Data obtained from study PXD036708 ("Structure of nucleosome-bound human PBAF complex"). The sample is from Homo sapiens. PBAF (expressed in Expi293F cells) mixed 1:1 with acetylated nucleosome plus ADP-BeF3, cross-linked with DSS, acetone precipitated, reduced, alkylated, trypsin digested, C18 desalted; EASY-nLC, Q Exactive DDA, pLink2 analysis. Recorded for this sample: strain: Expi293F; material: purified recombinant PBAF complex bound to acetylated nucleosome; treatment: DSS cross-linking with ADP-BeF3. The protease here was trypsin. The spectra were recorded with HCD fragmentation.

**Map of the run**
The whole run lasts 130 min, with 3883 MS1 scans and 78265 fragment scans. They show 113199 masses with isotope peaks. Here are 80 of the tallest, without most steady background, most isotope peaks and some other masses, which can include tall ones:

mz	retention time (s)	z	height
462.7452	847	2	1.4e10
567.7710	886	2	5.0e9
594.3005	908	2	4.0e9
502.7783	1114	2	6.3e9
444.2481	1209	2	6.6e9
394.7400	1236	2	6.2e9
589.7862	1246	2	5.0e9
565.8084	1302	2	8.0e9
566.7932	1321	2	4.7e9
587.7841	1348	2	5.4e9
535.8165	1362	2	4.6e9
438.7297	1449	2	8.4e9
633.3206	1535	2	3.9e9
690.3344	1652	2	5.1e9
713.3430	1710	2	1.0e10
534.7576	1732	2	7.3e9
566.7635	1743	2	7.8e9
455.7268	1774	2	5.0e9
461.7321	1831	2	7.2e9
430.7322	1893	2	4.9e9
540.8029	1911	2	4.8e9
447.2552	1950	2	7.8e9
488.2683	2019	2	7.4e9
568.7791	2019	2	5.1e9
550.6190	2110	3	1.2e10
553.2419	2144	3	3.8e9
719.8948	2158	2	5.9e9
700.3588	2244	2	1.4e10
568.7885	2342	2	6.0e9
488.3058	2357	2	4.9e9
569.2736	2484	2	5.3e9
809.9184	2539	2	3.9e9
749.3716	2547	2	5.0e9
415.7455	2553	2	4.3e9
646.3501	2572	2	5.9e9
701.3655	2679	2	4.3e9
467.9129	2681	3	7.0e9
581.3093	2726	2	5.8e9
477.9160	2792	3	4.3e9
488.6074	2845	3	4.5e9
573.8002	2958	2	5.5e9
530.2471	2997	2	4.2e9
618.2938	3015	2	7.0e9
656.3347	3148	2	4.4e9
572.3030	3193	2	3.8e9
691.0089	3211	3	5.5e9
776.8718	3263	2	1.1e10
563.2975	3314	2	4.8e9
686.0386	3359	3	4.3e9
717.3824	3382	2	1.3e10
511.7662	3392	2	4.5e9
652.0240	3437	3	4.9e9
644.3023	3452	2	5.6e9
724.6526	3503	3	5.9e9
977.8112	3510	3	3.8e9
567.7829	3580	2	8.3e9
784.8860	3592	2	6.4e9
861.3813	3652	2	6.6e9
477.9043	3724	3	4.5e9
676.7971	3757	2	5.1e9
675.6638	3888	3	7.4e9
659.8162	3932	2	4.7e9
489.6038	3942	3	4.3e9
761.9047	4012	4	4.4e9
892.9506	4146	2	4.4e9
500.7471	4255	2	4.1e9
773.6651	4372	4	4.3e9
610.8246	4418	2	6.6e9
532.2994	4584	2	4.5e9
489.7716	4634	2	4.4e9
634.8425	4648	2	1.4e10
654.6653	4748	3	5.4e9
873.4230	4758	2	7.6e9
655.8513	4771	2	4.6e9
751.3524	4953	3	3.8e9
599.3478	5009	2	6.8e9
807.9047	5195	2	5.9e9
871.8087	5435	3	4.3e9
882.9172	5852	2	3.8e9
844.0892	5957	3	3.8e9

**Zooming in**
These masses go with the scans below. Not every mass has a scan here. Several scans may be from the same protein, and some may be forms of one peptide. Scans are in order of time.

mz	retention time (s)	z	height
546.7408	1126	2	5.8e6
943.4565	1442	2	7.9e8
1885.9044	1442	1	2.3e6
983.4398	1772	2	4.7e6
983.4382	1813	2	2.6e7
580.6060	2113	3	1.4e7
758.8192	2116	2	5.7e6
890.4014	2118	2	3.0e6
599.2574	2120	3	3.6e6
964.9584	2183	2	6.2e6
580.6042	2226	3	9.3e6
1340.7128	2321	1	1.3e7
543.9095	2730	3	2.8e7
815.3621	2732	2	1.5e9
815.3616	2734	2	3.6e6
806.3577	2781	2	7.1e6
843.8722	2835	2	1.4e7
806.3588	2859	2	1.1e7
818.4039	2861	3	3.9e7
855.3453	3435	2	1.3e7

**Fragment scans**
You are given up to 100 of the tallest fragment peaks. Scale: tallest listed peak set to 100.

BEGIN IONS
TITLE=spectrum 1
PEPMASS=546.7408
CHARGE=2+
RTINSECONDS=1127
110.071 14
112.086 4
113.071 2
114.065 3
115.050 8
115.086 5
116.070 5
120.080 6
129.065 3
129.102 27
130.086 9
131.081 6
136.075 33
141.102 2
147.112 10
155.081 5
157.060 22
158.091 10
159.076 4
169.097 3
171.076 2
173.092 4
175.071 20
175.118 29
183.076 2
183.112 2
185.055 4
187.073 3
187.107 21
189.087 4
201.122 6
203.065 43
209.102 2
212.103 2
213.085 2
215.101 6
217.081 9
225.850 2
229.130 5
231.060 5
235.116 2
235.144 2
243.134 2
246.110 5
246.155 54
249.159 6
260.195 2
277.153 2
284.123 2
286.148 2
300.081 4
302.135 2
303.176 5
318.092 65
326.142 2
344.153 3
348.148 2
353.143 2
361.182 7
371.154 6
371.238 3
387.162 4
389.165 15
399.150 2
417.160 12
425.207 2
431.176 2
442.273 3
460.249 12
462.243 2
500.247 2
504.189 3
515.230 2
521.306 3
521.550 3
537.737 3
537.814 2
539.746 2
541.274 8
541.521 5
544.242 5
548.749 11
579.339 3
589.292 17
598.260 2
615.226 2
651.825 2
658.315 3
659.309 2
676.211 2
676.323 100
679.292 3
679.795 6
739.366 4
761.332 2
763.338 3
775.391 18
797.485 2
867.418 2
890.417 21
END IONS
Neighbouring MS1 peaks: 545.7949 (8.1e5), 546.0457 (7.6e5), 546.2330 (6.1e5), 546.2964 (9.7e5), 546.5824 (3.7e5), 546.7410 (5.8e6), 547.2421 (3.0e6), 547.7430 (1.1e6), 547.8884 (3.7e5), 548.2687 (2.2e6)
Interpreted peaks:
ion	m/z
y_1	175.118
y_2	246.155
y_3	361.182
y_4	460.249
y_5	589.292
y_6	676.323
y_7	775.391
y_8	890.417
b_2	203.065
b_3	318.092
b_4	417.160
b_5	504.189
y_1-NH3	158.091
y_2-NH3	229.130
y_3-NH3	344.153
y_5-H2O++	286.148
y_6-H2O	658.315
b_2-H2O	185.055
b_3-H2O	300.081
b_4-H2O	399.150
b_6-H2O	615.226
a_2	175.071
a_4	389.165
precursor-H2O++	537.737
internal VS-H2O	169.097
internal VS	187.107
internal SE-CO	189.087
internal DV	215.101
internal SE	217.081
internal DD	231.060
internal DVS-H2O	284.123
internal DVS	302.135
internal DVSE	431.176
immonium R-NH3	112.086
Peptide candidates: {"SDDVSEVDAR": 0.99}
From: SWI/SNF-related matrix-associated actin-dependent regulator of chromatin subfamily A member 4 (SMARCA4, P51532)

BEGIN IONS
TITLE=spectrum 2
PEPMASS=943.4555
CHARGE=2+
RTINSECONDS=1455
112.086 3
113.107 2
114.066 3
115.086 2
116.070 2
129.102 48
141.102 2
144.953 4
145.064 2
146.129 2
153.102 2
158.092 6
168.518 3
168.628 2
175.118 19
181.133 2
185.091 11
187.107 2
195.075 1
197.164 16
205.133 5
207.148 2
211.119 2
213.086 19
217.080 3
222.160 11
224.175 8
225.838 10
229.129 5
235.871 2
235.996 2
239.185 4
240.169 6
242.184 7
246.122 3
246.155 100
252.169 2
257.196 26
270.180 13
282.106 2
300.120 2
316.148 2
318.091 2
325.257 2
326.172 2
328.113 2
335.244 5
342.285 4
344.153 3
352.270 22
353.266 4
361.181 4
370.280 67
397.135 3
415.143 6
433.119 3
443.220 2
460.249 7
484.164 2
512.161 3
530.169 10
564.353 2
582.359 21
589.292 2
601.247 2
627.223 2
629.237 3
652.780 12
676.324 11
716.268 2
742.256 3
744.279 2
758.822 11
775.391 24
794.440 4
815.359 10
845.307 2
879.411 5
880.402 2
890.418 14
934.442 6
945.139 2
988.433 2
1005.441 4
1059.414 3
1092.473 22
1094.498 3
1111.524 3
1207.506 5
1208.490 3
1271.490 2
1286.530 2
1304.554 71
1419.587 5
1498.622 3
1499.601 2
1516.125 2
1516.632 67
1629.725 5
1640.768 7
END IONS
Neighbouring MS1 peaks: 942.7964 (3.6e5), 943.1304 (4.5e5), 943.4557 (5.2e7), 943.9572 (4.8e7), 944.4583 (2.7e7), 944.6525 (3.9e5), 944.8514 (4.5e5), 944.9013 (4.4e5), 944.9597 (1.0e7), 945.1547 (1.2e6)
Relative to scan 1, this peptide measures about 793.43 Da heavier. Shared peaks include scan 1's y_1, y_2, y_3, y_4, y_5, y_6, y_7 and y_8. Shifted by that mass: scan 1's b_3 to 1111.524 (b_10 here).
Interpreted peaks:
ion	m/z
y_1	175.118
y_2	246.155
y_3	361.181
y_4	460.249
y_5	589.292
y_6	676.324
y_7	775.391
y_8	890.418
y_9	1005.441
y_10	1092.473
y_11	1207.506
y_12	1304.554
y_12++	652.780
y_13	1419.587
y_14	1516.632
y_14++	758.822
y_15	1629.725
y_15++	815.359
y_16++	879.411
b_2	257.196
b_3	370.280
b_5	582.359
b_7	794.440
b_10	1111.524
b_15	1640.768
y_1-NH3	158.092
y_2-NH3	229.129
y_3-NH3	344.153
y_4-NH3	443.220
y_14-H2O	1498.622
y_14-NH3	1499.601
b_2-H2O	239.185
b_2-NH3	240.169
b_3-H2O	352.270
b_5-H2O	564.353
b_10-NH3	1094.498
a_3	342.285
precursor-H2O++	934.442
internal PD-CO	185.091
internal VS	187.107
internal PD	213.086
internal SE	217.080
internal KI	242.184
internal PDS-H2O	282.106
internal PDS	300.120
internal VSE	316.148
internal DSD	318.091
internal IPD	326.172
internal DPD	328.113
internal DPDS	415.143
internal DSDD	433.119
internal PDSDD	530.169
internal PDPDSD	627.223
internal PDSDDV	629.237
immonium R-NH3	112.086
Peptide candidates: {"KKIPDPDSDDVSEVDAR": 0.99}
From: SWI/SNF-related matrix-associated actin-dependent regulator of chromatin subfamily A member 4 (SMARCA4, P51532)

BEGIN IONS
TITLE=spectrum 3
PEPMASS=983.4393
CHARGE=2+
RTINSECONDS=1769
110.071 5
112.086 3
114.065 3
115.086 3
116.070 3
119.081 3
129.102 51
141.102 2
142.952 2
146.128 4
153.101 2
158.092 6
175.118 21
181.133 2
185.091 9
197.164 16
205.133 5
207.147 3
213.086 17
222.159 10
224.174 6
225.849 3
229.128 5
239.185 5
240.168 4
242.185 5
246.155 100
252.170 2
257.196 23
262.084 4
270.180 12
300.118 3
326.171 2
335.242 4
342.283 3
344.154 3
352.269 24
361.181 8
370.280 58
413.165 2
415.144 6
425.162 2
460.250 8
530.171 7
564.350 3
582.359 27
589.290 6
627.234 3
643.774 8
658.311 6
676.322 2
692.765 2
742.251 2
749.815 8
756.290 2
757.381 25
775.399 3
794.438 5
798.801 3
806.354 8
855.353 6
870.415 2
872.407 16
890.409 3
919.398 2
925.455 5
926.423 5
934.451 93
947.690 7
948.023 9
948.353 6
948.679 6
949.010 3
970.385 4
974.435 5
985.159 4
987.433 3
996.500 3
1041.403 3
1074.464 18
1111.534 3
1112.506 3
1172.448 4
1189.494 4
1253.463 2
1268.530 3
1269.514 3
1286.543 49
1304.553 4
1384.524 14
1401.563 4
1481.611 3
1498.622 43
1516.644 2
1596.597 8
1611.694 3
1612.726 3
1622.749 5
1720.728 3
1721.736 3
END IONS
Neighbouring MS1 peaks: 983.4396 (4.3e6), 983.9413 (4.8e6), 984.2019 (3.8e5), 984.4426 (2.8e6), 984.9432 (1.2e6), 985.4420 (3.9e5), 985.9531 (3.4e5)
Relative to scan 2, this peptide measures about 79.97 Da heavier. Shared peaks include that scan's b_5, b_7, b_10, y_1, y_2, y_3, y_4 and y_5. Shifted by that mass: that scan's b_15 to 1720.728, y_6 to 756.290, y_7 to 855.353, y_8 to 970.385, y_10 to 1172.448.
Interpreted peaks:
ion	m/z
y_1	175.118
y_2	246.155
y_3	361.181
y_4	460.250
y_5	589.290
y_6	756.290
y_7	855.353
y_8	970.385
y_10	1172.448
y_12	1384.524
y_12++	692.765
y_14	1596.597
y_14++	798.801
y_16++	919.398
b_2	257.196
b_3	370.280
b_5	582.359
b_7	794.438
b_9	996.500
b_10	1111.534
b_15	1720.728
y_1-NH3	158.092
y_2-NH3	229.128
y_3-NH3	344.154
y_6-H3PO4	658.311
y_7-H3PO4	757.381
y_8-H3PO4	872.407
y_9-H3PO4	987.433
y_10-H3PO4	1074.464
y_11-H3PO4	1189.494
y_12-H3PO4	1286.543
y_12-H3PO4++	643.774
y_13-H3PO4	1401.563
y_14-H3PO4	1498.622
y_14-H3PO4++	749.815
y_15-H3PO4	1611.694
y_15-H3PO4++	806.354
b_2-H2O	239.185
b_2-NH3	240.168
b_3-H2O	352.269
b_5-H2O	564.350
b_15-H3PO4	1622.749
a_3	342.283
precursor-H3PO4++	934.451
precursor-H2O++	974.435
internal PD-CO	185.091
internal PD	213.086
internal KI	242.185
internal PDS	300.118
internal IPD	326.171
internal DPDS	415.144
internal PDPD	425.162
internal PDSDD	530.171
immonium R-NH3	112.086
b_15 isotope	1721.736
Peptide candidates: {"KKIPDPDSDDVS[Phospho]EVDAR": 0.98}
From: SWI/SNF-related matrix-associated actin-dependent regulator of chromatin subfamily A member 4 (SMARCA4, P51532)

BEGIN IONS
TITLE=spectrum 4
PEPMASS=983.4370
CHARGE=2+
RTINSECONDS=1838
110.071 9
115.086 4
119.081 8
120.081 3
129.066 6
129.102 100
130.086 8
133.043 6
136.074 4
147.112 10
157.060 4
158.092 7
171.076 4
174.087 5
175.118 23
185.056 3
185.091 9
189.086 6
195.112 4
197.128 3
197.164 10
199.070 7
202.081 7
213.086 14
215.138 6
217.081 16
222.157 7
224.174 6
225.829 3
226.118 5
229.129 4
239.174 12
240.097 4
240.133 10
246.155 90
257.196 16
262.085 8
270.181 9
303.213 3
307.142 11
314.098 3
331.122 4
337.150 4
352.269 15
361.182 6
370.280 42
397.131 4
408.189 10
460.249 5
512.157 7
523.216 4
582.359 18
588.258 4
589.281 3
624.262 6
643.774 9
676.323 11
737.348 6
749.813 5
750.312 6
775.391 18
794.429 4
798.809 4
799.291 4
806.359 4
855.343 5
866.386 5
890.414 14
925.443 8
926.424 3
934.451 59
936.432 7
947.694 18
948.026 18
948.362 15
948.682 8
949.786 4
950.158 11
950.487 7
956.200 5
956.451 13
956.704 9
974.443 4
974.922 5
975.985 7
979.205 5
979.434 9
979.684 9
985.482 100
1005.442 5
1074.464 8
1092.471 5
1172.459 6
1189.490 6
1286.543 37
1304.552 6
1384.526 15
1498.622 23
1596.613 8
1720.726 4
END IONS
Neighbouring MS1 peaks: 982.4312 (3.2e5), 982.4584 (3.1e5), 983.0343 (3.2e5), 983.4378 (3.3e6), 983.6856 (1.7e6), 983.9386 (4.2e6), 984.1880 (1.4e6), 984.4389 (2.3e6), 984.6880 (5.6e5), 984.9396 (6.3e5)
Same precursor as scan 3. A modification may sit on another residue here, which would move the fragments between the two sites. Shared peaks include scan 3's b_15, y_1, y_2, y_3, y_4, y_12, y_14 and y_14++.
Interpreted peaks:
ion	m/z
y_1	175.118
y_2	246.155
y_3	361.182
y_4	460.249
y_6	676.323
y_7	775.391
y_8	890.414
y_9	1005.442
y_12	1384.526
y_14	1596.613
y_14++	798.809
y_15++	855.343
b_2	257.196
b_3	370.280
b_5	582.359
b_15	1720.726
y_1-NH3	158.092
y_2-NH3	229.129
y_10-H3PO4	1074.464
y_11-H3PO4	1189.490
y_12-H3PO4	1286.543
y_12-H3PO4++	643.774
y_14-H3PO4	1498.622
y_14-H3PO4++	749.813
y_15-H3PO4++	806.359
b_3-H2O	352.269
precursor-H3PO4++	934.451
precursor-H2O++	974.443
precursor-NH3++	974.922
internal PD-CO	185.091
internal SE-CO	189.086
internal SE-H2O	199.070
internal PD	213.086
internal SE	217.081
y_14-H3PO4++ isotope	750.312
Peptide candidates: {"KKIPDPDS[Phospho]DDVSEVDAR": 0.98}
From: SWI/SNF-related matrix-associated actin-dependent regulator of chromatin subfamily A member 4 (SMARCA4, P51532)

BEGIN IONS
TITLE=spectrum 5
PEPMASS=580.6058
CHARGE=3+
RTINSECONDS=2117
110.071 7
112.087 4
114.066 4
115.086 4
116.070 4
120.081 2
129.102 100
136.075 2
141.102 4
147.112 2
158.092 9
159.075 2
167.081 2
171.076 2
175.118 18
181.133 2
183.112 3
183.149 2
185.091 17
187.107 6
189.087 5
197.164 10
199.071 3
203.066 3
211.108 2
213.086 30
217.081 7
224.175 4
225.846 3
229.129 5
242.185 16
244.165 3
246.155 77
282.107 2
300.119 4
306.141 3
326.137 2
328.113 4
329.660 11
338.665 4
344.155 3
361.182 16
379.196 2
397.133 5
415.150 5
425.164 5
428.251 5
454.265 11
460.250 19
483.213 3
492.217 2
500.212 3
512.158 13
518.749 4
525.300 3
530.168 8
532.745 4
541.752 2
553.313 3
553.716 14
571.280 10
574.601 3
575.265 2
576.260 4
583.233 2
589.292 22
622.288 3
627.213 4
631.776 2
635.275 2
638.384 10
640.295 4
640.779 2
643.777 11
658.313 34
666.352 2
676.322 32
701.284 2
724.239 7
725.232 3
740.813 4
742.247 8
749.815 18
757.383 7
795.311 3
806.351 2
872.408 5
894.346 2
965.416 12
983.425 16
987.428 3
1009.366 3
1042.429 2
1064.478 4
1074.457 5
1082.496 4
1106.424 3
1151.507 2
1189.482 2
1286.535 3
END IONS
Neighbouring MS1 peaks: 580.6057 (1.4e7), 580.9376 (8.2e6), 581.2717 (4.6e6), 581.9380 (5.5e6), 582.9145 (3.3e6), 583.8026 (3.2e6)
Relative to scan 2, the neutral mass is about 146.10 Da lighter. The peaks in common include that scan's y_1, y_2, y_3, y_4 and y_5. Moved by the same mass, divided by the ion's charge: scan 2's y_16++ to 806.351 (y_15++ here).
Interpreted peaks:
ion	m/z
y_1	175.118
y_2	246.155
y_3	361.182
y_4	460.250
y_5	589.292
y_6	658.313
y_6++	329.660
y_7	757.383
y_7++	379.196
y_8	872.408
y_9	987.428
y_10	1074.457
y_11	1189.482
y_12	1286.535
y_12++	643.777
y_13++	701.284
y_14++	749.815
y_14+++	500.212
y_15++	806.351
b_2	242.185
b_4	454.265
b_9	983.425
b_9++	492.217
b_10	1082.496
b_10++	541.752
b_11	1151.507
b_11++	576.260
b_12++	640.779
y_1-NH3	158.092
y_2-NH3	229.129
y_3-NH3	344.155
y_5-H2O	571.280
y_6-H2O	640.295
y_14-H2O++	740.813
b_2-H2O	224.175
b_9-H2O	965.416
b_9-H2O++	483.213
b_10-H2O	1064.478
b_10-H2O++	532.745
b_12-H2O++	631.776
precursor-H2O+++	574.601
internal S[Dehydrated]E-CO	171.076
internal PD-CO	185.091
internal S[Dehydrated]E	199.071
internal DS	203.066
internal PD	213.086
internal PDS-H2O	282.107
internal PDS	300.119
internal DPD	328.113
internal PDPD	425.164
internal PDSDD	530.168
immonium R-NH3	112.087
Peptide candidates: {"KIPDPDSDDVS[Dehydrated]EVDAR": 0.85, "anything else": 0.15}
From: SWI/SNF-related matrix-associated actin-dependent regulator of chromatin subfamily A member 4 (SMARCA4, P51532)

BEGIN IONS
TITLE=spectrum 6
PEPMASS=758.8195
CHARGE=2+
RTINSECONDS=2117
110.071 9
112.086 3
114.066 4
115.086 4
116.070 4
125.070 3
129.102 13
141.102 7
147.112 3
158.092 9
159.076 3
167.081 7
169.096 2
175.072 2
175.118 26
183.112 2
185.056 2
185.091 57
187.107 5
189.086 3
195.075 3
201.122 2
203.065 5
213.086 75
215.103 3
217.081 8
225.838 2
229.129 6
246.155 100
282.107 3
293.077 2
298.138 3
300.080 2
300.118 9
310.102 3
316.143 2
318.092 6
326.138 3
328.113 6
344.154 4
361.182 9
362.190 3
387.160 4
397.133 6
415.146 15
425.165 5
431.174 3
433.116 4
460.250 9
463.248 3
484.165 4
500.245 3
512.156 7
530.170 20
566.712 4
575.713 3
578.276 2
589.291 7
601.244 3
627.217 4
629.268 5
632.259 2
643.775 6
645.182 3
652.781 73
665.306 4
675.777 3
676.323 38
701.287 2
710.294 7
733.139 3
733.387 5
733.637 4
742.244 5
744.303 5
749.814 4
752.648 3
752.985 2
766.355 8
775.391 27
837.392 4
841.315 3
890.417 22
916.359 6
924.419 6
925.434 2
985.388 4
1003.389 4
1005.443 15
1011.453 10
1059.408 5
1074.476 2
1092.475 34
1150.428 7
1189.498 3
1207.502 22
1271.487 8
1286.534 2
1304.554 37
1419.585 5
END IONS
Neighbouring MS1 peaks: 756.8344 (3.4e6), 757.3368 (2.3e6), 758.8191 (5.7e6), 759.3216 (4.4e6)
Against scan 2, this peptide measures about 369.27 Da lighter. The peaks in common include that scan's y_7, y_8, y_9, y_10, y_11, y_12, y_12++ and y_13. Moved by the same mass: that scan's b_5 to 213.086 (b_2 here), b_7 to 425.165 (b_4 here), b_10 to 742.244 (b_7 here), b_15 to 1271.487 (b_12 here).
Interpreted peaks:
ion	m/z
y_1	175.118
y_2	246.155
y_3	361.182
y_4	460.250
y_5	589.291
y_6	676.323
y_7	775.391
y_8	890.417
y_9	1005.443
y_10	1092.475
y_11	1207.502
y_12	1304.554
y_12++	652.781
y_13	1419.585
y_13++	710.294
b_2	213.086
b_4	425.165
b_6	627.217
b_7	742.244
b_8	841.315
b_12	1271.487
y_1-NH3	158.092
y_2-NH3	229.129
y_3-NH3	344.154
y_11-H2O	1189.498
y_12-H2O	1286.534
y_12-H2O++	643.775
y_13-H2O++	701.287
b_2-H2O	195.075
a_2	185.091
precursor-H2O++	749.814
internal VS-H2O	169.096
internal DS-CO	175.072
internal DS-H2O	185.056
internal VS	187.107
internal SE-CO	189.086
internal DS	203.065
internal DV	215.103
internal SE	217.081
internal PDS-H2O	282.107
internal DSD-H2O	300.080
internal PDS	300.118
internal DSD	318.092
internal DPD	328.113
internal DPDS	415.146
internal DVSE	431.174
internal DSDD	433.116
internal PDSDD	530.170
immonium R-NH3	112.086
Peptide candidates: {"PDPDSDDVSEVDAR": 0.99}
From: SWI/SNF-related matrix-associated actin-dependent regulator of chromatin subfamily A member 4 (SMARCA4, P51532)

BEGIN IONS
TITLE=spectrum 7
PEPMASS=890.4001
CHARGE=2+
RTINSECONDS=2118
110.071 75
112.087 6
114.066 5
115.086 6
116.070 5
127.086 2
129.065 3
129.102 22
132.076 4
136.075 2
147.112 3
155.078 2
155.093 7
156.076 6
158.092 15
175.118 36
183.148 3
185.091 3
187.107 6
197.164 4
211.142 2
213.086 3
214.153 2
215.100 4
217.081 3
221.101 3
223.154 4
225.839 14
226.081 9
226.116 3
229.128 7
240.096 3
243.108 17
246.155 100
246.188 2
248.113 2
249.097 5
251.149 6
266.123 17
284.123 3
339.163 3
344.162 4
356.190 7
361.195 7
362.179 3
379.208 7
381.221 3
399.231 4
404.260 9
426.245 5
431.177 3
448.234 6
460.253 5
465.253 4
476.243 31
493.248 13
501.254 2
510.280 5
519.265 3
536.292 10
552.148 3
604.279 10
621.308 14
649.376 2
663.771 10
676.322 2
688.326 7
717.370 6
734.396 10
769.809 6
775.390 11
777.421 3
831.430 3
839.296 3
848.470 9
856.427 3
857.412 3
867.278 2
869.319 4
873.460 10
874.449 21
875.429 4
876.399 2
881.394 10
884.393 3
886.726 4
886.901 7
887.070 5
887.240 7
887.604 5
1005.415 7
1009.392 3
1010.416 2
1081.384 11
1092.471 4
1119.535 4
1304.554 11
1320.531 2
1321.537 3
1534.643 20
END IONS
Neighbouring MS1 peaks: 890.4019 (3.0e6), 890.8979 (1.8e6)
Compared with scan 5, the neutral mass is about 39.99 Da heavier. Shared peaks include that scan's y_1, y_2 and y_4. Moved by the same mass, divided by the ion's charge: that scan's y_14++ to 769.809.
Interpreted peaks:
ion	m/z
y_1	175.118
y_2	246.155
y_4	460.253
y_6	676.322
y_7	775.390
y_10	1092.471
y_12	1304.554
y_14++	769.809
b_4	476.243
b_6	688.326
b_9	1005.415
b_14	1534.643
y_1-NH3	158.092
y_2-NH3	229.128
precursor-H2O++	881.394
internal DVSE	431.177
immonium R-NH3	112.087
Peptide candidates: {"KIPDPDSDDVSEVDAR with a sodium ion in place of a proton (+21.982 Da) (unlocalised)": 0.90}
From: SWI/SNF-related matrix-associated actin-dependent regulator of chromatin subfamily A member 4 (SMARCA4, P51532)

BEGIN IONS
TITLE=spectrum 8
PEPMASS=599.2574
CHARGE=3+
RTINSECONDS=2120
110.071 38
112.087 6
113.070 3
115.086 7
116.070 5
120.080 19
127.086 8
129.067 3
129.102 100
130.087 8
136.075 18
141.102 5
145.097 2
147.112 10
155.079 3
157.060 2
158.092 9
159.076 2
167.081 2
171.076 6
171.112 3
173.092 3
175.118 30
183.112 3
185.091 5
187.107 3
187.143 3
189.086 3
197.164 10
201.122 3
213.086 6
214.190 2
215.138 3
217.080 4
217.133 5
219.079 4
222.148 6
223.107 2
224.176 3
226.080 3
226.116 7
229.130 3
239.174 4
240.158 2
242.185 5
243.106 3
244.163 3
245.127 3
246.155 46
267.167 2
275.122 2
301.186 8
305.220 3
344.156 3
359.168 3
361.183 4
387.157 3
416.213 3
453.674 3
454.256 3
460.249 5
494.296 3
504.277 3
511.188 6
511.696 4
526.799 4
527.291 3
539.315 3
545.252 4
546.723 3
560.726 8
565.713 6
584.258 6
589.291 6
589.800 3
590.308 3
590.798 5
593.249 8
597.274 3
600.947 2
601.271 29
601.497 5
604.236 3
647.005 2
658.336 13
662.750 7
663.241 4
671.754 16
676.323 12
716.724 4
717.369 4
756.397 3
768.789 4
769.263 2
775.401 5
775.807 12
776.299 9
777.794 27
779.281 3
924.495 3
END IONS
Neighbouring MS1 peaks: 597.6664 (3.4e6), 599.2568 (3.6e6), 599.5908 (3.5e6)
Relative to scan 7, the neutral mass is about 15.96 Da heavier. Shared peaks include that scan's y_1, y_2, y_4 and y_6. Moved by the same mass, divided by the ion's charge: scan 7's y_14++ to 777.794.
Interpreted peaks:
ion	m/z
y_1	175.118
y_2	246.155
y_3	361.183
y_4	460.249
y_5	589.291
y_6	676.323
y_10++	565.713
y_12++	671.754
y_14++	777.794
b_2	242.185
b_8++	453.674
b_9++	511.188
b_10++	560.726
b_11++	604.236
b_14++	775.807
y_1-NH3	158.092
y_2-NH3	229.130
y_3-NH3	344.156
y_12-H2O++	662.750
y_12-NH3++	663.241
y_14-H2O++	768.789
b_2-H2O	224.176
a_2	214.190
precursor-H2O+++	593.249
immonium R-NH3	112.087
Peptide candidates: {"KIPDPDSDDVSEVDAR with a calcium ion in place of two protons (+37.947 Da); the site is not settled": 0.90}
From: SWI/SNF-related matrix-associated actin-dependent regulator of chromatin subfamily A member 4 (SMARCA4, P51532)

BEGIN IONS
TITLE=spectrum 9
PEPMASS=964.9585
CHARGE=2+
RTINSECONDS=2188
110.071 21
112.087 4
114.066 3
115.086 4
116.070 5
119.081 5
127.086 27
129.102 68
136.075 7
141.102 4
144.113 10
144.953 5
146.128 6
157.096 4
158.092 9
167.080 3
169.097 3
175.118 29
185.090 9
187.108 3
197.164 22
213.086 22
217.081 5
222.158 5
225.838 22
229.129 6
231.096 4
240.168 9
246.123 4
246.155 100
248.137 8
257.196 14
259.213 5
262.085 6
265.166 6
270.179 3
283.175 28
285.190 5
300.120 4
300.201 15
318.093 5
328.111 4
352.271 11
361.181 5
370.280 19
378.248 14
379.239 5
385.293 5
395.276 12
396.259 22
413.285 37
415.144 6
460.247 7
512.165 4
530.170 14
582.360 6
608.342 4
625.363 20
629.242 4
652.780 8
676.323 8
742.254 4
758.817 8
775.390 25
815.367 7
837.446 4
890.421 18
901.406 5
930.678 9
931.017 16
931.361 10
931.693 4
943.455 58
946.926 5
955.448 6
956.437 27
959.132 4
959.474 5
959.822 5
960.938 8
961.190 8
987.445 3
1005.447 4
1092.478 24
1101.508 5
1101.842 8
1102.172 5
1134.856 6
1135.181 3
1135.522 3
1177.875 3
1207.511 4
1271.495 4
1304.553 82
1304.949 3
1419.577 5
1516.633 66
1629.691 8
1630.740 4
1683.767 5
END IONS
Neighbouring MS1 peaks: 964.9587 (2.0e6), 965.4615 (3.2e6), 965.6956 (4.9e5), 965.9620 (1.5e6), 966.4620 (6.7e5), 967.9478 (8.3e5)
Interpreted peaks:
ion	m/z
y_1	175.118
y_2	246.155
y_3	361.181
y_4	460.247
y_6	676.323
y_7	775.390
y_8	890.421
y_9	1005.447
y_10	1092.478
y_11	1207.511
y_12	1304.553
y_12++	652.780
y_13	1419.577
y_14	1516.633
y_14++	758.817
y_15++	815.367
b_2	300.201
b_3	413.285
b_5	625.363
b_7	837.446
b_15	1683.767
y_1-NH3	158.092
y_2-NH3	229.129
b_2-NH3	283.175
b_3-H2O	395.276
b_3-NH3	396.259
b_5-NH3	608.342
a_1	144.113
a_3	385.293
precursor-NH3++	956.437
internal VS-H2O	169.097
internal PD-CO	185.090
internal VS	187.108
internal PD	213.086
internal SE	217.081
internal PDS	300.120
internal DSD	318.093
internal DPD	328.111
internal DPDS	415.144
internal PDSDD	530.170
internal PDSDDV	629.242
immonium R-NH3	112.087
Peptide candidates: {"K[Carbamyl]KIPDPDSDDVSEVDAR": 0.45, "KK[Carbamyl]IPDPDSDDVSEVDAR": 0.40, "anything else": 0.15}
From: SWI/SNF-related matrix-associated actin-dependent regulator of chromatin subfamily A member 4 (SMARCA4, P51532)

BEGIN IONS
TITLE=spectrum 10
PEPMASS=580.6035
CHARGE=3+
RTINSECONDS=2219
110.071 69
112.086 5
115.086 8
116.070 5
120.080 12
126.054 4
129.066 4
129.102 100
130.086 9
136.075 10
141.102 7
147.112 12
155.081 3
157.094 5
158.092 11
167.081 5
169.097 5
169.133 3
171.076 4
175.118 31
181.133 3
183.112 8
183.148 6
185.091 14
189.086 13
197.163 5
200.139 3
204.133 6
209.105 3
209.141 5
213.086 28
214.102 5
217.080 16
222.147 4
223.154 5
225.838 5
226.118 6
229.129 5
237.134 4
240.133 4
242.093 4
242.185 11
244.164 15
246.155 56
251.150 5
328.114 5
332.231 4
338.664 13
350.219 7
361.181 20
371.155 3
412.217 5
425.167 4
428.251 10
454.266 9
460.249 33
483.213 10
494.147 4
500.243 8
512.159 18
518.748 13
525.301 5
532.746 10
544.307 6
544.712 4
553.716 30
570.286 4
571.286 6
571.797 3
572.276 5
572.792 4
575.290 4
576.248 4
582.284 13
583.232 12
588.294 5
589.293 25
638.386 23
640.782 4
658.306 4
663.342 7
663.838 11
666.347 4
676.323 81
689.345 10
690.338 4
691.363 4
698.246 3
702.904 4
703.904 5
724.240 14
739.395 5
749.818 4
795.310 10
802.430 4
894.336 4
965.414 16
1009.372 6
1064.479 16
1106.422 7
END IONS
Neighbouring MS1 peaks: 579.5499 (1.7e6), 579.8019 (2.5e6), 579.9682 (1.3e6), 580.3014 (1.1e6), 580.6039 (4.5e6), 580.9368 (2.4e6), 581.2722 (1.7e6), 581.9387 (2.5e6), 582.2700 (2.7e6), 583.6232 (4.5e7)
Interpreted peaks:
ion	m/z
y_1	175.118
y_2	246.155
y_3	361.181
y_4	460.249
y_5	589.293
y_6	676.323
y_6++	338.664
y_14++	749.818
b_2	242.185
b_4	454.266
b_6	666.347
b_9	965.414
b_9++	483.213
b_10	1064.479
b_10++	532.746
b_12++	640.782
y_1-NH3	158.092
y_2-NH3	229.129
y_5-H2O	571.286
y_6-H2O	658.306
internal DPD	328.114
internal PDPD	425.167
internal PDSD[Dehydrated]D	512.159
immonium R-NH3	112.086
Peptide candidates: {"KIPDPDSD[Dehydrated]DVSEVDAR": 0.30, "KIPDPDSDD[Dehydrated]VSEVDAR": 0.30, "KIPDPDS[Dehydrated]DDVSEVDAR": 0.25, "KIPDPD[Dehydrated]SDDVSEVDAR": 0.05}
From: SWI/SNF-related matrix-associated actin-dependent regulator of chromatin subfamily A member 4 (SMARCA4, P51532)

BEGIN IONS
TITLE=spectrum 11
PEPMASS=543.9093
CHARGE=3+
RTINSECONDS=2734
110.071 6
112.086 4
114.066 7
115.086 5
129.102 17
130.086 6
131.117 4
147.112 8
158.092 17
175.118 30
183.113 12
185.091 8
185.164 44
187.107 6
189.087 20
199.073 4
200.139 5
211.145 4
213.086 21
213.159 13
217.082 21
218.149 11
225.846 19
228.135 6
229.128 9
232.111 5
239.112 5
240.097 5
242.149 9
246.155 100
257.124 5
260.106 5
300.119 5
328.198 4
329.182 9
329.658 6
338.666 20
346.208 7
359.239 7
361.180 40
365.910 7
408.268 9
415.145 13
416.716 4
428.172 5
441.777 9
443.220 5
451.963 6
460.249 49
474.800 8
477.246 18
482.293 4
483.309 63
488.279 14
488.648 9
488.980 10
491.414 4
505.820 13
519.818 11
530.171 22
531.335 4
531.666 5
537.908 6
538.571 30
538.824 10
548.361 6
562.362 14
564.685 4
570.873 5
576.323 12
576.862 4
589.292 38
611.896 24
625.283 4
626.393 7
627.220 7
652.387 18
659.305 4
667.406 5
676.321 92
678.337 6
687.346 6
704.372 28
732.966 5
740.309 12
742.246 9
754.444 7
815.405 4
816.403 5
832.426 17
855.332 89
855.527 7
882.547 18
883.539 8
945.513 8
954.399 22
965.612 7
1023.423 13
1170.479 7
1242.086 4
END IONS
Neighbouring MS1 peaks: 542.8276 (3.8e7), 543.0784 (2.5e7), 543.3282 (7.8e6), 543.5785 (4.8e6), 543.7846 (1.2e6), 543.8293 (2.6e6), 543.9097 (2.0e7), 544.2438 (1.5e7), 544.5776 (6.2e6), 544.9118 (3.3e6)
Relative to scan 6, the neutral mass is about 113.08 Da heavier. Shared peaks include scan 6's y_1, y_2, y_3, y_4, y_5 and y_6. Moved by the same mass: scan 6's b_6 to 740.309 (b_7 here), b_7 to 855.332 (b_8 here), b_8 to 954.399 (b_9 here).
Interpreted peaks:
ion	m/z
y_1	175.118
y_2	246.155
y_3	361.180
y_4	460.249
y_5	589.292
y_6	676.321
y_6++	338.666
b_2	211.145
b_6	625.283
b_7	740.309
b_8	855.332
b_9	954.399
b_11	1170.479
y_1-NH3	158.092
y_2-NH3	229.128
y_4-NH3	443.220
y_6-NH3	659.305
y_6-H2O++	329.658
b_10-H2O	1023.423
precursor-H2O+++	537.908
internal PD-CO	185.091
internal VS	187.107
internal SE-CO	189.087
internal PD	213.086
internal SE	217.082
internal PDS	300.119
internal DPDS	415.145
internal PDSDD	530.171
internal PDPDSD	627.220
immonium R-NH3	112.086
Peptide candidates: {"IPDPDSDDVSEVDAR": 0.99}
From: SWI/SNF-related matrix-associated actin-dependent regulator of chromatin subfamily A member 4 (SMARCA4, P51532)

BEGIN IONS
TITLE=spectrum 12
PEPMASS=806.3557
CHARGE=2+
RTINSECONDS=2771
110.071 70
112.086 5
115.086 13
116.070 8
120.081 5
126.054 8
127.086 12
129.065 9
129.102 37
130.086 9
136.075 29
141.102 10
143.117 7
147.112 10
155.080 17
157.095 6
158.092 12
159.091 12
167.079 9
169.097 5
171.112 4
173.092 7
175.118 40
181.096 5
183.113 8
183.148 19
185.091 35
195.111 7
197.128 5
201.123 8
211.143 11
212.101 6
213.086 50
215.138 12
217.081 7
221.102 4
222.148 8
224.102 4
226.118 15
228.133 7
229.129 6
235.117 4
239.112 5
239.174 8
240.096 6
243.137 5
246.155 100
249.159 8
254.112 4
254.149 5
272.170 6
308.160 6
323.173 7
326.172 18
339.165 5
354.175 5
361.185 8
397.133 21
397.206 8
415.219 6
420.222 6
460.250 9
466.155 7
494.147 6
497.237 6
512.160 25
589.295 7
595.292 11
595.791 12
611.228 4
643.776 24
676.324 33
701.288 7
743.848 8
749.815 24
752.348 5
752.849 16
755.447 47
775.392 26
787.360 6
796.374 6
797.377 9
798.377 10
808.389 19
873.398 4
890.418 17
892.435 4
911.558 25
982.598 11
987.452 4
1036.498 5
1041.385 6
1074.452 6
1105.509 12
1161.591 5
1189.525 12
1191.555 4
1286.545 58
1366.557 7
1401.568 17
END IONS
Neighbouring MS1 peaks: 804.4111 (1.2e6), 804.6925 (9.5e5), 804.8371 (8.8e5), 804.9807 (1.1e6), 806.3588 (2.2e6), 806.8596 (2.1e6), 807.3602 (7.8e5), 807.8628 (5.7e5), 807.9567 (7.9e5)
Interpreted peaks:
ion	m/z
y_1	175.118
y_2	246.155
y_3	361.185
y_4	460.250
y_5	589.295
y_6	676.324
y_7	775.392
y_8	890.418
y_12	1286.545
y_12++	643.776
y_13	1401.568
y_13++	701.288
y_14++	749.815
b_2	211.143
b_3	326.172
b_13	1366.557
y_1-NH3	158.092
y_2-NH3	229.129
y_8-NH3	873.398
b_3-H2O	308.160
a_2	183.148
internal PDSD[Dehydrated]	397.133
internal VSEV	415.219
internal PDSD[Dehydrated]D	512.160
internal PDSD[Dehydrated]DV	611.228
immonium R-NH3	112.086
Peptide candidates: {"IPDPDSD[Dehydrated]DVSEVDAR": 0.45, "IPDPDS[Dehydrated]DDVSEVDAR": 0.30, "IPDPD[Dehydrated]SDDVSEVDAR": 0.10}
From: SWI/SNF-related matrix-associated actin-dependent regulator of chromatin subfamily A member 4 (SMARCA4, P51532)

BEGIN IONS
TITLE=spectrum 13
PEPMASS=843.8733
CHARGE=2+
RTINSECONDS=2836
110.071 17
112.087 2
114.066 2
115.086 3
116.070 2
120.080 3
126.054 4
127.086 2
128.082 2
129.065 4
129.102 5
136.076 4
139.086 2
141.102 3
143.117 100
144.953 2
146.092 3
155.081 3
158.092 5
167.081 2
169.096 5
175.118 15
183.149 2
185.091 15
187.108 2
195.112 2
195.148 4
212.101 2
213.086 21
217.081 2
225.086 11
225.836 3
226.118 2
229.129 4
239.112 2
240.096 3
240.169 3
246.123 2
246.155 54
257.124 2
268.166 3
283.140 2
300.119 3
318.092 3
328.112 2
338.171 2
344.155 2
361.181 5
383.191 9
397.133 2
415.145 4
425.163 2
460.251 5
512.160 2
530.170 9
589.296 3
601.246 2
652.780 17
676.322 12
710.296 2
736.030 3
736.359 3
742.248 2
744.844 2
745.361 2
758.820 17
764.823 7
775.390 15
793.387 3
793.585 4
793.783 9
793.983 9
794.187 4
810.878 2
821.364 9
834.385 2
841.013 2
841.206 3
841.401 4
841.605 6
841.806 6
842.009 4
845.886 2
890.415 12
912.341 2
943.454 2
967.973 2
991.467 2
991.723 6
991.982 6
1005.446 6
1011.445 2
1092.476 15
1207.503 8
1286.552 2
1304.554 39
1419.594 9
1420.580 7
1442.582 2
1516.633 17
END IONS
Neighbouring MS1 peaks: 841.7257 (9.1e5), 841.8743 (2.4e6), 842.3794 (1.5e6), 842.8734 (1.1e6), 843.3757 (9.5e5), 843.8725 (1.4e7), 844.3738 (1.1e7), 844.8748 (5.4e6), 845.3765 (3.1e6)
Relative to scan 11, the neutral mass is about 57.03 Da heavier. The peaks in common include scan 11's y_1, y_2, y_3, y_4, y_5 and y_6. Moved by the same mass: scan 11's b_2 to 268.166.
Interpreted peaks:
ion	m/z
y_1	175.118
y_2	246.155
y_3	361.181
y_4	460.251
y_5	589.296
y_6	676.322
y_7	775.390
y_8	890.415
y_9	1005.446
y_10	1092.476
y_11	1207.503
y_12	1304.554
y_12++	652.780
y_13	1419.594
y_13++	710.296
y_14	1516.633
y_14++	758.820
b_2	268.166
b_3	383.191
y_1-NH3	158.092
y_2-NH3	229.129
y_3-NH3	344.155
y_12-H2O	1286.552
a_1	143.117
a_2	240.169
internal VS-H2O	169.096
internal PD-CO	185.091
internal VS	187.108
internal PD	213.086
internal SE	217.081
internal PDS	300.119
internal DSD	318.092
internal DPD	328.112
internal DPDS	415.145
internal PDPD	425.163
internal PDSDD	530.170
immonium R-NH3	112.087
Peptide candidates: {"[Carbamidomethyl]-IPDPDSDDVSEVDAR": 0.85, "anything else": 0.15}
From: SWI/SNF-related matrix-associated actin-dependent regulator of chromatin subfamily A member 4 (SMARCA4, P51532)

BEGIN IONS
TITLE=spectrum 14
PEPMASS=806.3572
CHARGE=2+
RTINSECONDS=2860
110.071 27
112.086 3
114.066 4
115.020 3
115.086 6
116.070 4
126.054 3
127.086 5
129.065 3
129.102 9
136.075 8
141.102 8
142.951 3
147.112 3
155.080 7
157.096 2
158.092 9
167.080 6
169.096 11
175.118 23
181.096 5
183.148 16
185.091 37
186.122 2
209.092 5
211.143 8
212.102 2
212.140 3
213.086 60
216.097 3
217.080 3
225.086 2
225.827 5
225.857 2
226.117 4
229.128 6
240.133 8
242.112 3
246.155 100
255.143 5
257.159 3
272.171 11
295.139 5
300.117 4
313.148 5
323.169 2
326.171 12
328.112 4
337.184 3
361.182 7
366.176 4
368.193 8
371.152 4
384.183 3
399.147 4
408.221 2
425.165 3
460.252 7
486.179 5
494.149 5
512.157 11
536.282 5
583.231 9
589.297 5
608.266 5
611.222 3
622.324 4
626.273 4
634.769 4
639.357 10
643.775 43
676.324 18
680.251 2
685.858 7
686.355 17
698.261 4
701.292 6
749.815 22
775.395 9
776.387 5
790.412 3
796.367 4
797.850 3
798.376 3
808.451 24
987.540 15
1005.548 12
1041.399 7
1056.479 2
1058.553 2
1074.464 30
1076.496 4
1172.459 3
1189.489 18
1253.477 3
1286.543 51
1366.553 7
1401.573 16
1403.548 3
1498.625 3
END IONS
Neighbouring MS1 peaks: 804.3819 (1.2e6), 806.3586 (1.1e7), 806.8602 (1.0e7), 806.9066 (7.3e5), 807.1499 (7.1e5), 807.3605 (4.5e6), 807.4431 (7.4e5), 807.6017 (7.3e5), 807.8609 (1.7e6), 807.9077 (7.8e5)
Interpreted peaks:
ion	m/z
y_1	175.118
y_2	246.155
y_3	361.182
y_4	460.252
y_5	589.297
y_6	676.324
y_7	775.395
y_10	1074.464
y_11	1189.489
y_12	1286.543
y_12++	643.775
y_13	1401.573
y_13++	701.292
y_14	1498.625
y_14++	749.815
b_2	211.143
b_3	326.171
b_13	1366.553
y_1-NH3	158.092
y_2-NH3	229.128
y_11-NH3	1172.459
y_12-H2O++	634.769
a_2	183.148
precursor-NH3++	797.850
internal PD-CO	185.091
internal PD	213.086
internal SE	217.080
internal PDS	300.117
internal DPD	328.112
internal SD[Dehydrated]DV	399.147
internal PDPD	425.165
internal PDSD[Dehydrated]D	512.157
immonium R-NH3	112.086
Peptide candidates: {"IPDPDSD[Dehydrated]DVSEVDAR": 0.30, "IPDPDSDD[Dehydrated]VSEVDAR": 0.30, "IPDPDS[Dehydrated]DDVSEVDAR": 0.25}
From: SWI/SNF-related matrix-associated actin-dependent regulator of chromatin subfamily A member 4 (SMARCA4, P51532)

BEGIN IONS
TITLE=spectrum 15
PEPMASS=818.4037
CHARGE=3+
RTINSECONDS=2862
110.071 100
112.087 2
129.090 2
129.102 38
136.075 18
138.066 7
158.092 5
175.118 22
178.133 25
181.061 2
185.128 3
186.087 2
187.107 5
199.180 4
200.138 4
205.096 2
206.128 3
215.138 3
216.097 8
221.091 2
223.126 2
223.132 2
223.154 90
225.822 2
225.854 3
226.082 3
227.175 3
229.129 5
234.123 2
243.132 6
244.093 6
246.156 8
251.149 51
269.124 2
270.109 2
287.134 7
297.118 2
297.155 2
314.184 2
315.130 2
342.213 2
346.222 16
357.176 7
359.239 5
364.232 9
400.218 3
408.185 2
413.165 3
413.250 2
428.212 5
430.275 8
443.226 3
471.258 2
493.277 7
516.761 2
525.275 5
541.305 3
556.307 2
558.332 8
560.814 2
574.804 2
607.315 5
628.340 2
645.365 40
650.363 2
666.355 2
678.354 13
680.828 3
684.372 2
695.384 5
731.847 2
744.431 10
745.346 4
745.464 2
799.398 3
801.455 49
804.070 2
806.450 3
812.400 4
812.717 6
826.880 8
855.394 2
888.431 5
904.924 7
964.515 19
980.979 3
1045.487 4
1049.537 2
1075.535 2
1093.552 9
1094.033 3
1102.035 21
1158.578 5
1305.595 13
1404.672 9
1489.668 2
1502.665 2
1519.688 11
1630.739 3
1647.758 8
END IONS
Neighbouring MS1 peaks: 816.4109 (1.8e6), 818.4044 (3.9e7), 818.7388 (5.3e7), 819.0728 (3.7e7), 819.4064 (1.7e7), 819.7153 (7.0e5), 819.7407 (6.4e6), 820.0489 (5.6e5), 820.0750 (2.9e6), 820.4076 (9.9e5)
Interpreted peaks:
ion	m/z
y_1	175.118
y_2	246.156
y_3	359.239
y_4	430.275
y_5	558.332
y_6	645.365
y_7	744.431
y_8	801.455
y_9	964.515
y_10	1093.552
y_12	1305.595
y_13	1404.672
y_14	1519.688
y_15	1647.758
y_16++	888.431
y_18++	980.979
y_19++	1045.487
y_20++	1102.035
y_21++	1158.578
b_2	251.149
b_3	364.232
b_4	493.277
b_5	607.315
b_6	678.354
b_7	806.450
b_9	1049.537
b_9++	525.275
b_10++	574.804
b_12++	680.828
b_13	1489.668
b_13++	745.346
b_14++	826.880
b_15++	855.394
b_16++	904.924
y_1-NH3	158.092
y_2-NH3	229.129
y_3-NH3	342.213
y_4-NH3	413.250
y_5-NH3	541.305
y_6-NH3	628.340
y_6-H2O++	314.184
y_10-H2O	1075.535
y_14-NH3	1502.665
y_15-NH3	1630.739
b_3-H2O	346.222
b_9-NH3++	516.761
a_2	223.154
a_6	650.363
precursor-H2O+++	812.400
precursor-NH3+++	812.717
internal AL	185.128
internal NA	186.087
internal VS	187.107
internal II-CO	199.180
internal AK	200.138
internal IE-CO	215.138
internal SQ	216.097
internal YG	221.091
internal EN-H2O	226.082
internal II	227.175
internal IE	243.132
internal EN	244.093
internal SQA-H2O	269.124
internal SQA	287.134
internal ENA-H2O	297.118
internal ENA	315.130
internal IEN	357.176
internal SQAL	400.218
internal IENA	428.212
internal ENAK	443.226
internal KQDV	471.258
immonium H	110.071
immonium R-NH3	112.087
immonium Y	136.075
Peptide candidates: {"HIIENAKQDVD[Dehydrated]DEYGVSQALAR": 0.45, "HIIENAKQDVDD[Dehydrated]EYGVSQALAR": 0.45}
From: SWI/SNF-related matrix-associated actin-dependent regulator of chromatin subfamily A member 4 (SMARCA4, P51532)

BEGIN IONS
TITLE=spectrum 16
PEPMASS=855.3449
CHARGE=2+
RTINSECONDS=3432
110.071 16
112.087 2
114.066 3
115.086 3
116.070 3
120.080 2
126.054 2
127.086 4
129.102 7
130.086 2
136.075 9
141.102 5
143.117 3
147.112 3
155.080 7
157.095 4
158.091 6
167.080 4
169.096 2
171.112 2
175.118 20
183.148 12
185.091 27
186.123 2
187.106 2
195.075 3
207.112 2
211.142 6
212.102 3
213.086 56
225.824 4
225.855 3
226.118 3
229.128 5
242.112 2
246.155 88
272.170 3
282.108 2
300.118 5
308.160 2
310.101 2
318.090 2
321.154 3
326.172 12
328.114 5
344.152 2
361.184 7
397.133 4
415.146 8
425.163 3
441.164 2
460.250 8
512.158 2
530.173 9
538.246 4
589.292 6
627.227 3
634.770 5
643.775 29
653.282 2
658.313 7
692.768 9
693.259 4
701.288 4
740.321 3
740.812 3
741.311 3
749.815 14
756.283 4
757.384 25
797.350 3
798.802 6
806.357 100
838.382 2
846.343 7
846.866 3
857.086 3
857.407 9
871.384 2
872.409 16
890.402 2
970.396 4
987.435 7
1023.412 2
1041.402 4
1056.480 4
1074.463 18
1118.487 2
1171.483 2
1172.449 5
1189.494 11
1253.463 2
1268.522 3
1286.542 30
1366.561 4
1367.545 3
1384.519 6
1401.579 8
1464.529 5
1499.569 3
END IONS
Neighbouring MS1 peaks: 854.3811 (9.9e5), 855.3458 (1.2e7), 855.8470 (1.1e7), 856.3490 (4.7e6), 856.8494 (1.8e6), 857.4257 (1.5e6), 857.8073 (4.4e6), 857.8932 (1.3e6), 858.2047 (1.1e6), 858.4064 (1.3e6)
Against scan 13, the neutral mass is about 22.94 Da heavier. Recurring here: scan 13's y_1, y_2, y_3, y_4 and y_5.
Interpreted peaks:
ion	m/z
y_1	175.118
y_2	246.155
y_3	361.184
y_4	460.250
y_5	589.292
y_6	756.283
y_8	970.396
y_10	1172.449
y_12	1384.519
y_12++	692.768
y_13	1499.569
y_14++	798.802
b_2	211.142
b_3	326.172
b_5	538.246
b_7	740.321
b_13	1464.529
y_1-NH3	158.091
y_2-NH3	229.128
y_3-NH3	344.152
y_6-H3PO4	658.313
y_7-H3PO4	757.384
y_8-H3PO4	872.409
y_9-H3PO4	987.435
y_10-H3PO4	1074.463
y_11-H3PO4	1189.494
y_12-H3PO4	1286.542
y_12-H3PO4++	643.775
y_13-H3PO4	1401.579
y_13-H3PO4++	701.288
y_14-H3PO4++	749.815
b_3-H2O	308.160
b_10-H3PO4	1023.412
b_13-H3PO4	1366.561
a_2	183.148
precursor-H3PO4++	806.357
precursor-H2O++	846.343
internal PD-CO	185.091
internal PD	213.086
internal PDS-H2O	282.108
internal PDS	300.118
internal DSD	318.090
internal DPD	328.114
internal DPDS	415.146
internal PDPD	425.163
internal PDSDD	530.173
internal PDPDSD	627.227
immonium R-NH3	112.087
Peptide candidates: {"IPDPDSDDVS[Phospho]EVDAR": 0.99}
From: SWI/SNF-related matrix-associated actin-dependent regulator of chromatin subfamily A member 4 (SMARCA4, P51532)

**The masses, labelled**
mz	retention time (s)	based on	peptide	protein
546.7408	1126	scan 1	SDDVSEVDAR	SMARCA4
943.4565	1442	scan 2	KKIPDPDSDDVSEVDAR	SMARCA4
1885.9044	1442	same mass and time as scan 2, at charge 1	KKIPDPDSDDVSEVDAR	SMARCA4
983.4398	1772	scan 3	KKIPDPDSDDVS[Phospho]EVDAR	SMARCA4
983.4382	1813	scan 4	KKIPDPDS[Phospho]DDVSEVDAR	SMARCA4
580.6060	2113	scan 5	KIPDPDSDDVS[Dehydrated]EVDAR	SMARCA4
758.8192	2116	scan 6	PDPDSDDVSEVDAR	SMARCA4
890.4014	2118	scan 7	KIPDPDSDDVSEVDAR, carrying a sodium ion in place of a proton (+21.982 Da) at an undetermined site	SMARCA4
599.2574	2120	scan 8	KIPDPDSDDVSEVDAR + a calcium ion in place of two protons (+37.947 Da) (site open)	SMARCA4
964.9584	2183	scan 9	K[Carbamyl]KIPDPDSDDVSEVDAR (site uncertain)	SMARCA4
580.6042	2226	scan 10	KIPDPDSD[Dehydrated]DVSEVDAR (site uncertain)	SMARCA4
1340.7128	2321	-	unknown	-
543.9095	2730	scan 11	IPDPDSDDVSEVDAR	SMARCA4
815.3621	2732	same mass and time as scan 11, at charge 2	IPDPDSDDVSEVDAR	SMARCA4
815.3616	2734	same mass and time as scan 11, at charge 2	IPDPDSDDVSEVDAR	SMARCA4
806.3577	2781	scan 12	IPDPDSD[Dehydrated]DVSEVDAR (site uncertain)	SMARCA4
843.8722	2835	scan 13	[Carbamidomethyl]-IPDPDSDDVSEVDAR	SMARCA4
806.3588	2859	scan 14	IPDPDSD[Dehydrated]DVSEVDAR (site uncertain)	SMARCA4
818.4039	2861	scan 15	HIIENAKQDVD[Dehydrated]DEYGVSQALAR (site uncertain)	SMARCA4
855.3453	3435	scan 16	IPDPDSDDVS[Phospho]EVDAR	SMARCA4

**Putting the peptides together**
- Scans 1, 2, 3, 4, 5, 6, 7, 8, 9, 10, 11, 12, 13, 14, 15 and 16: 6 peptides of SWI/SNF-related matrix-associated actin-dependent regulator of chromatin subfamily A member 4 (SMARCA4, P51532). These scans cover residues 688-726 of its 1647 residues.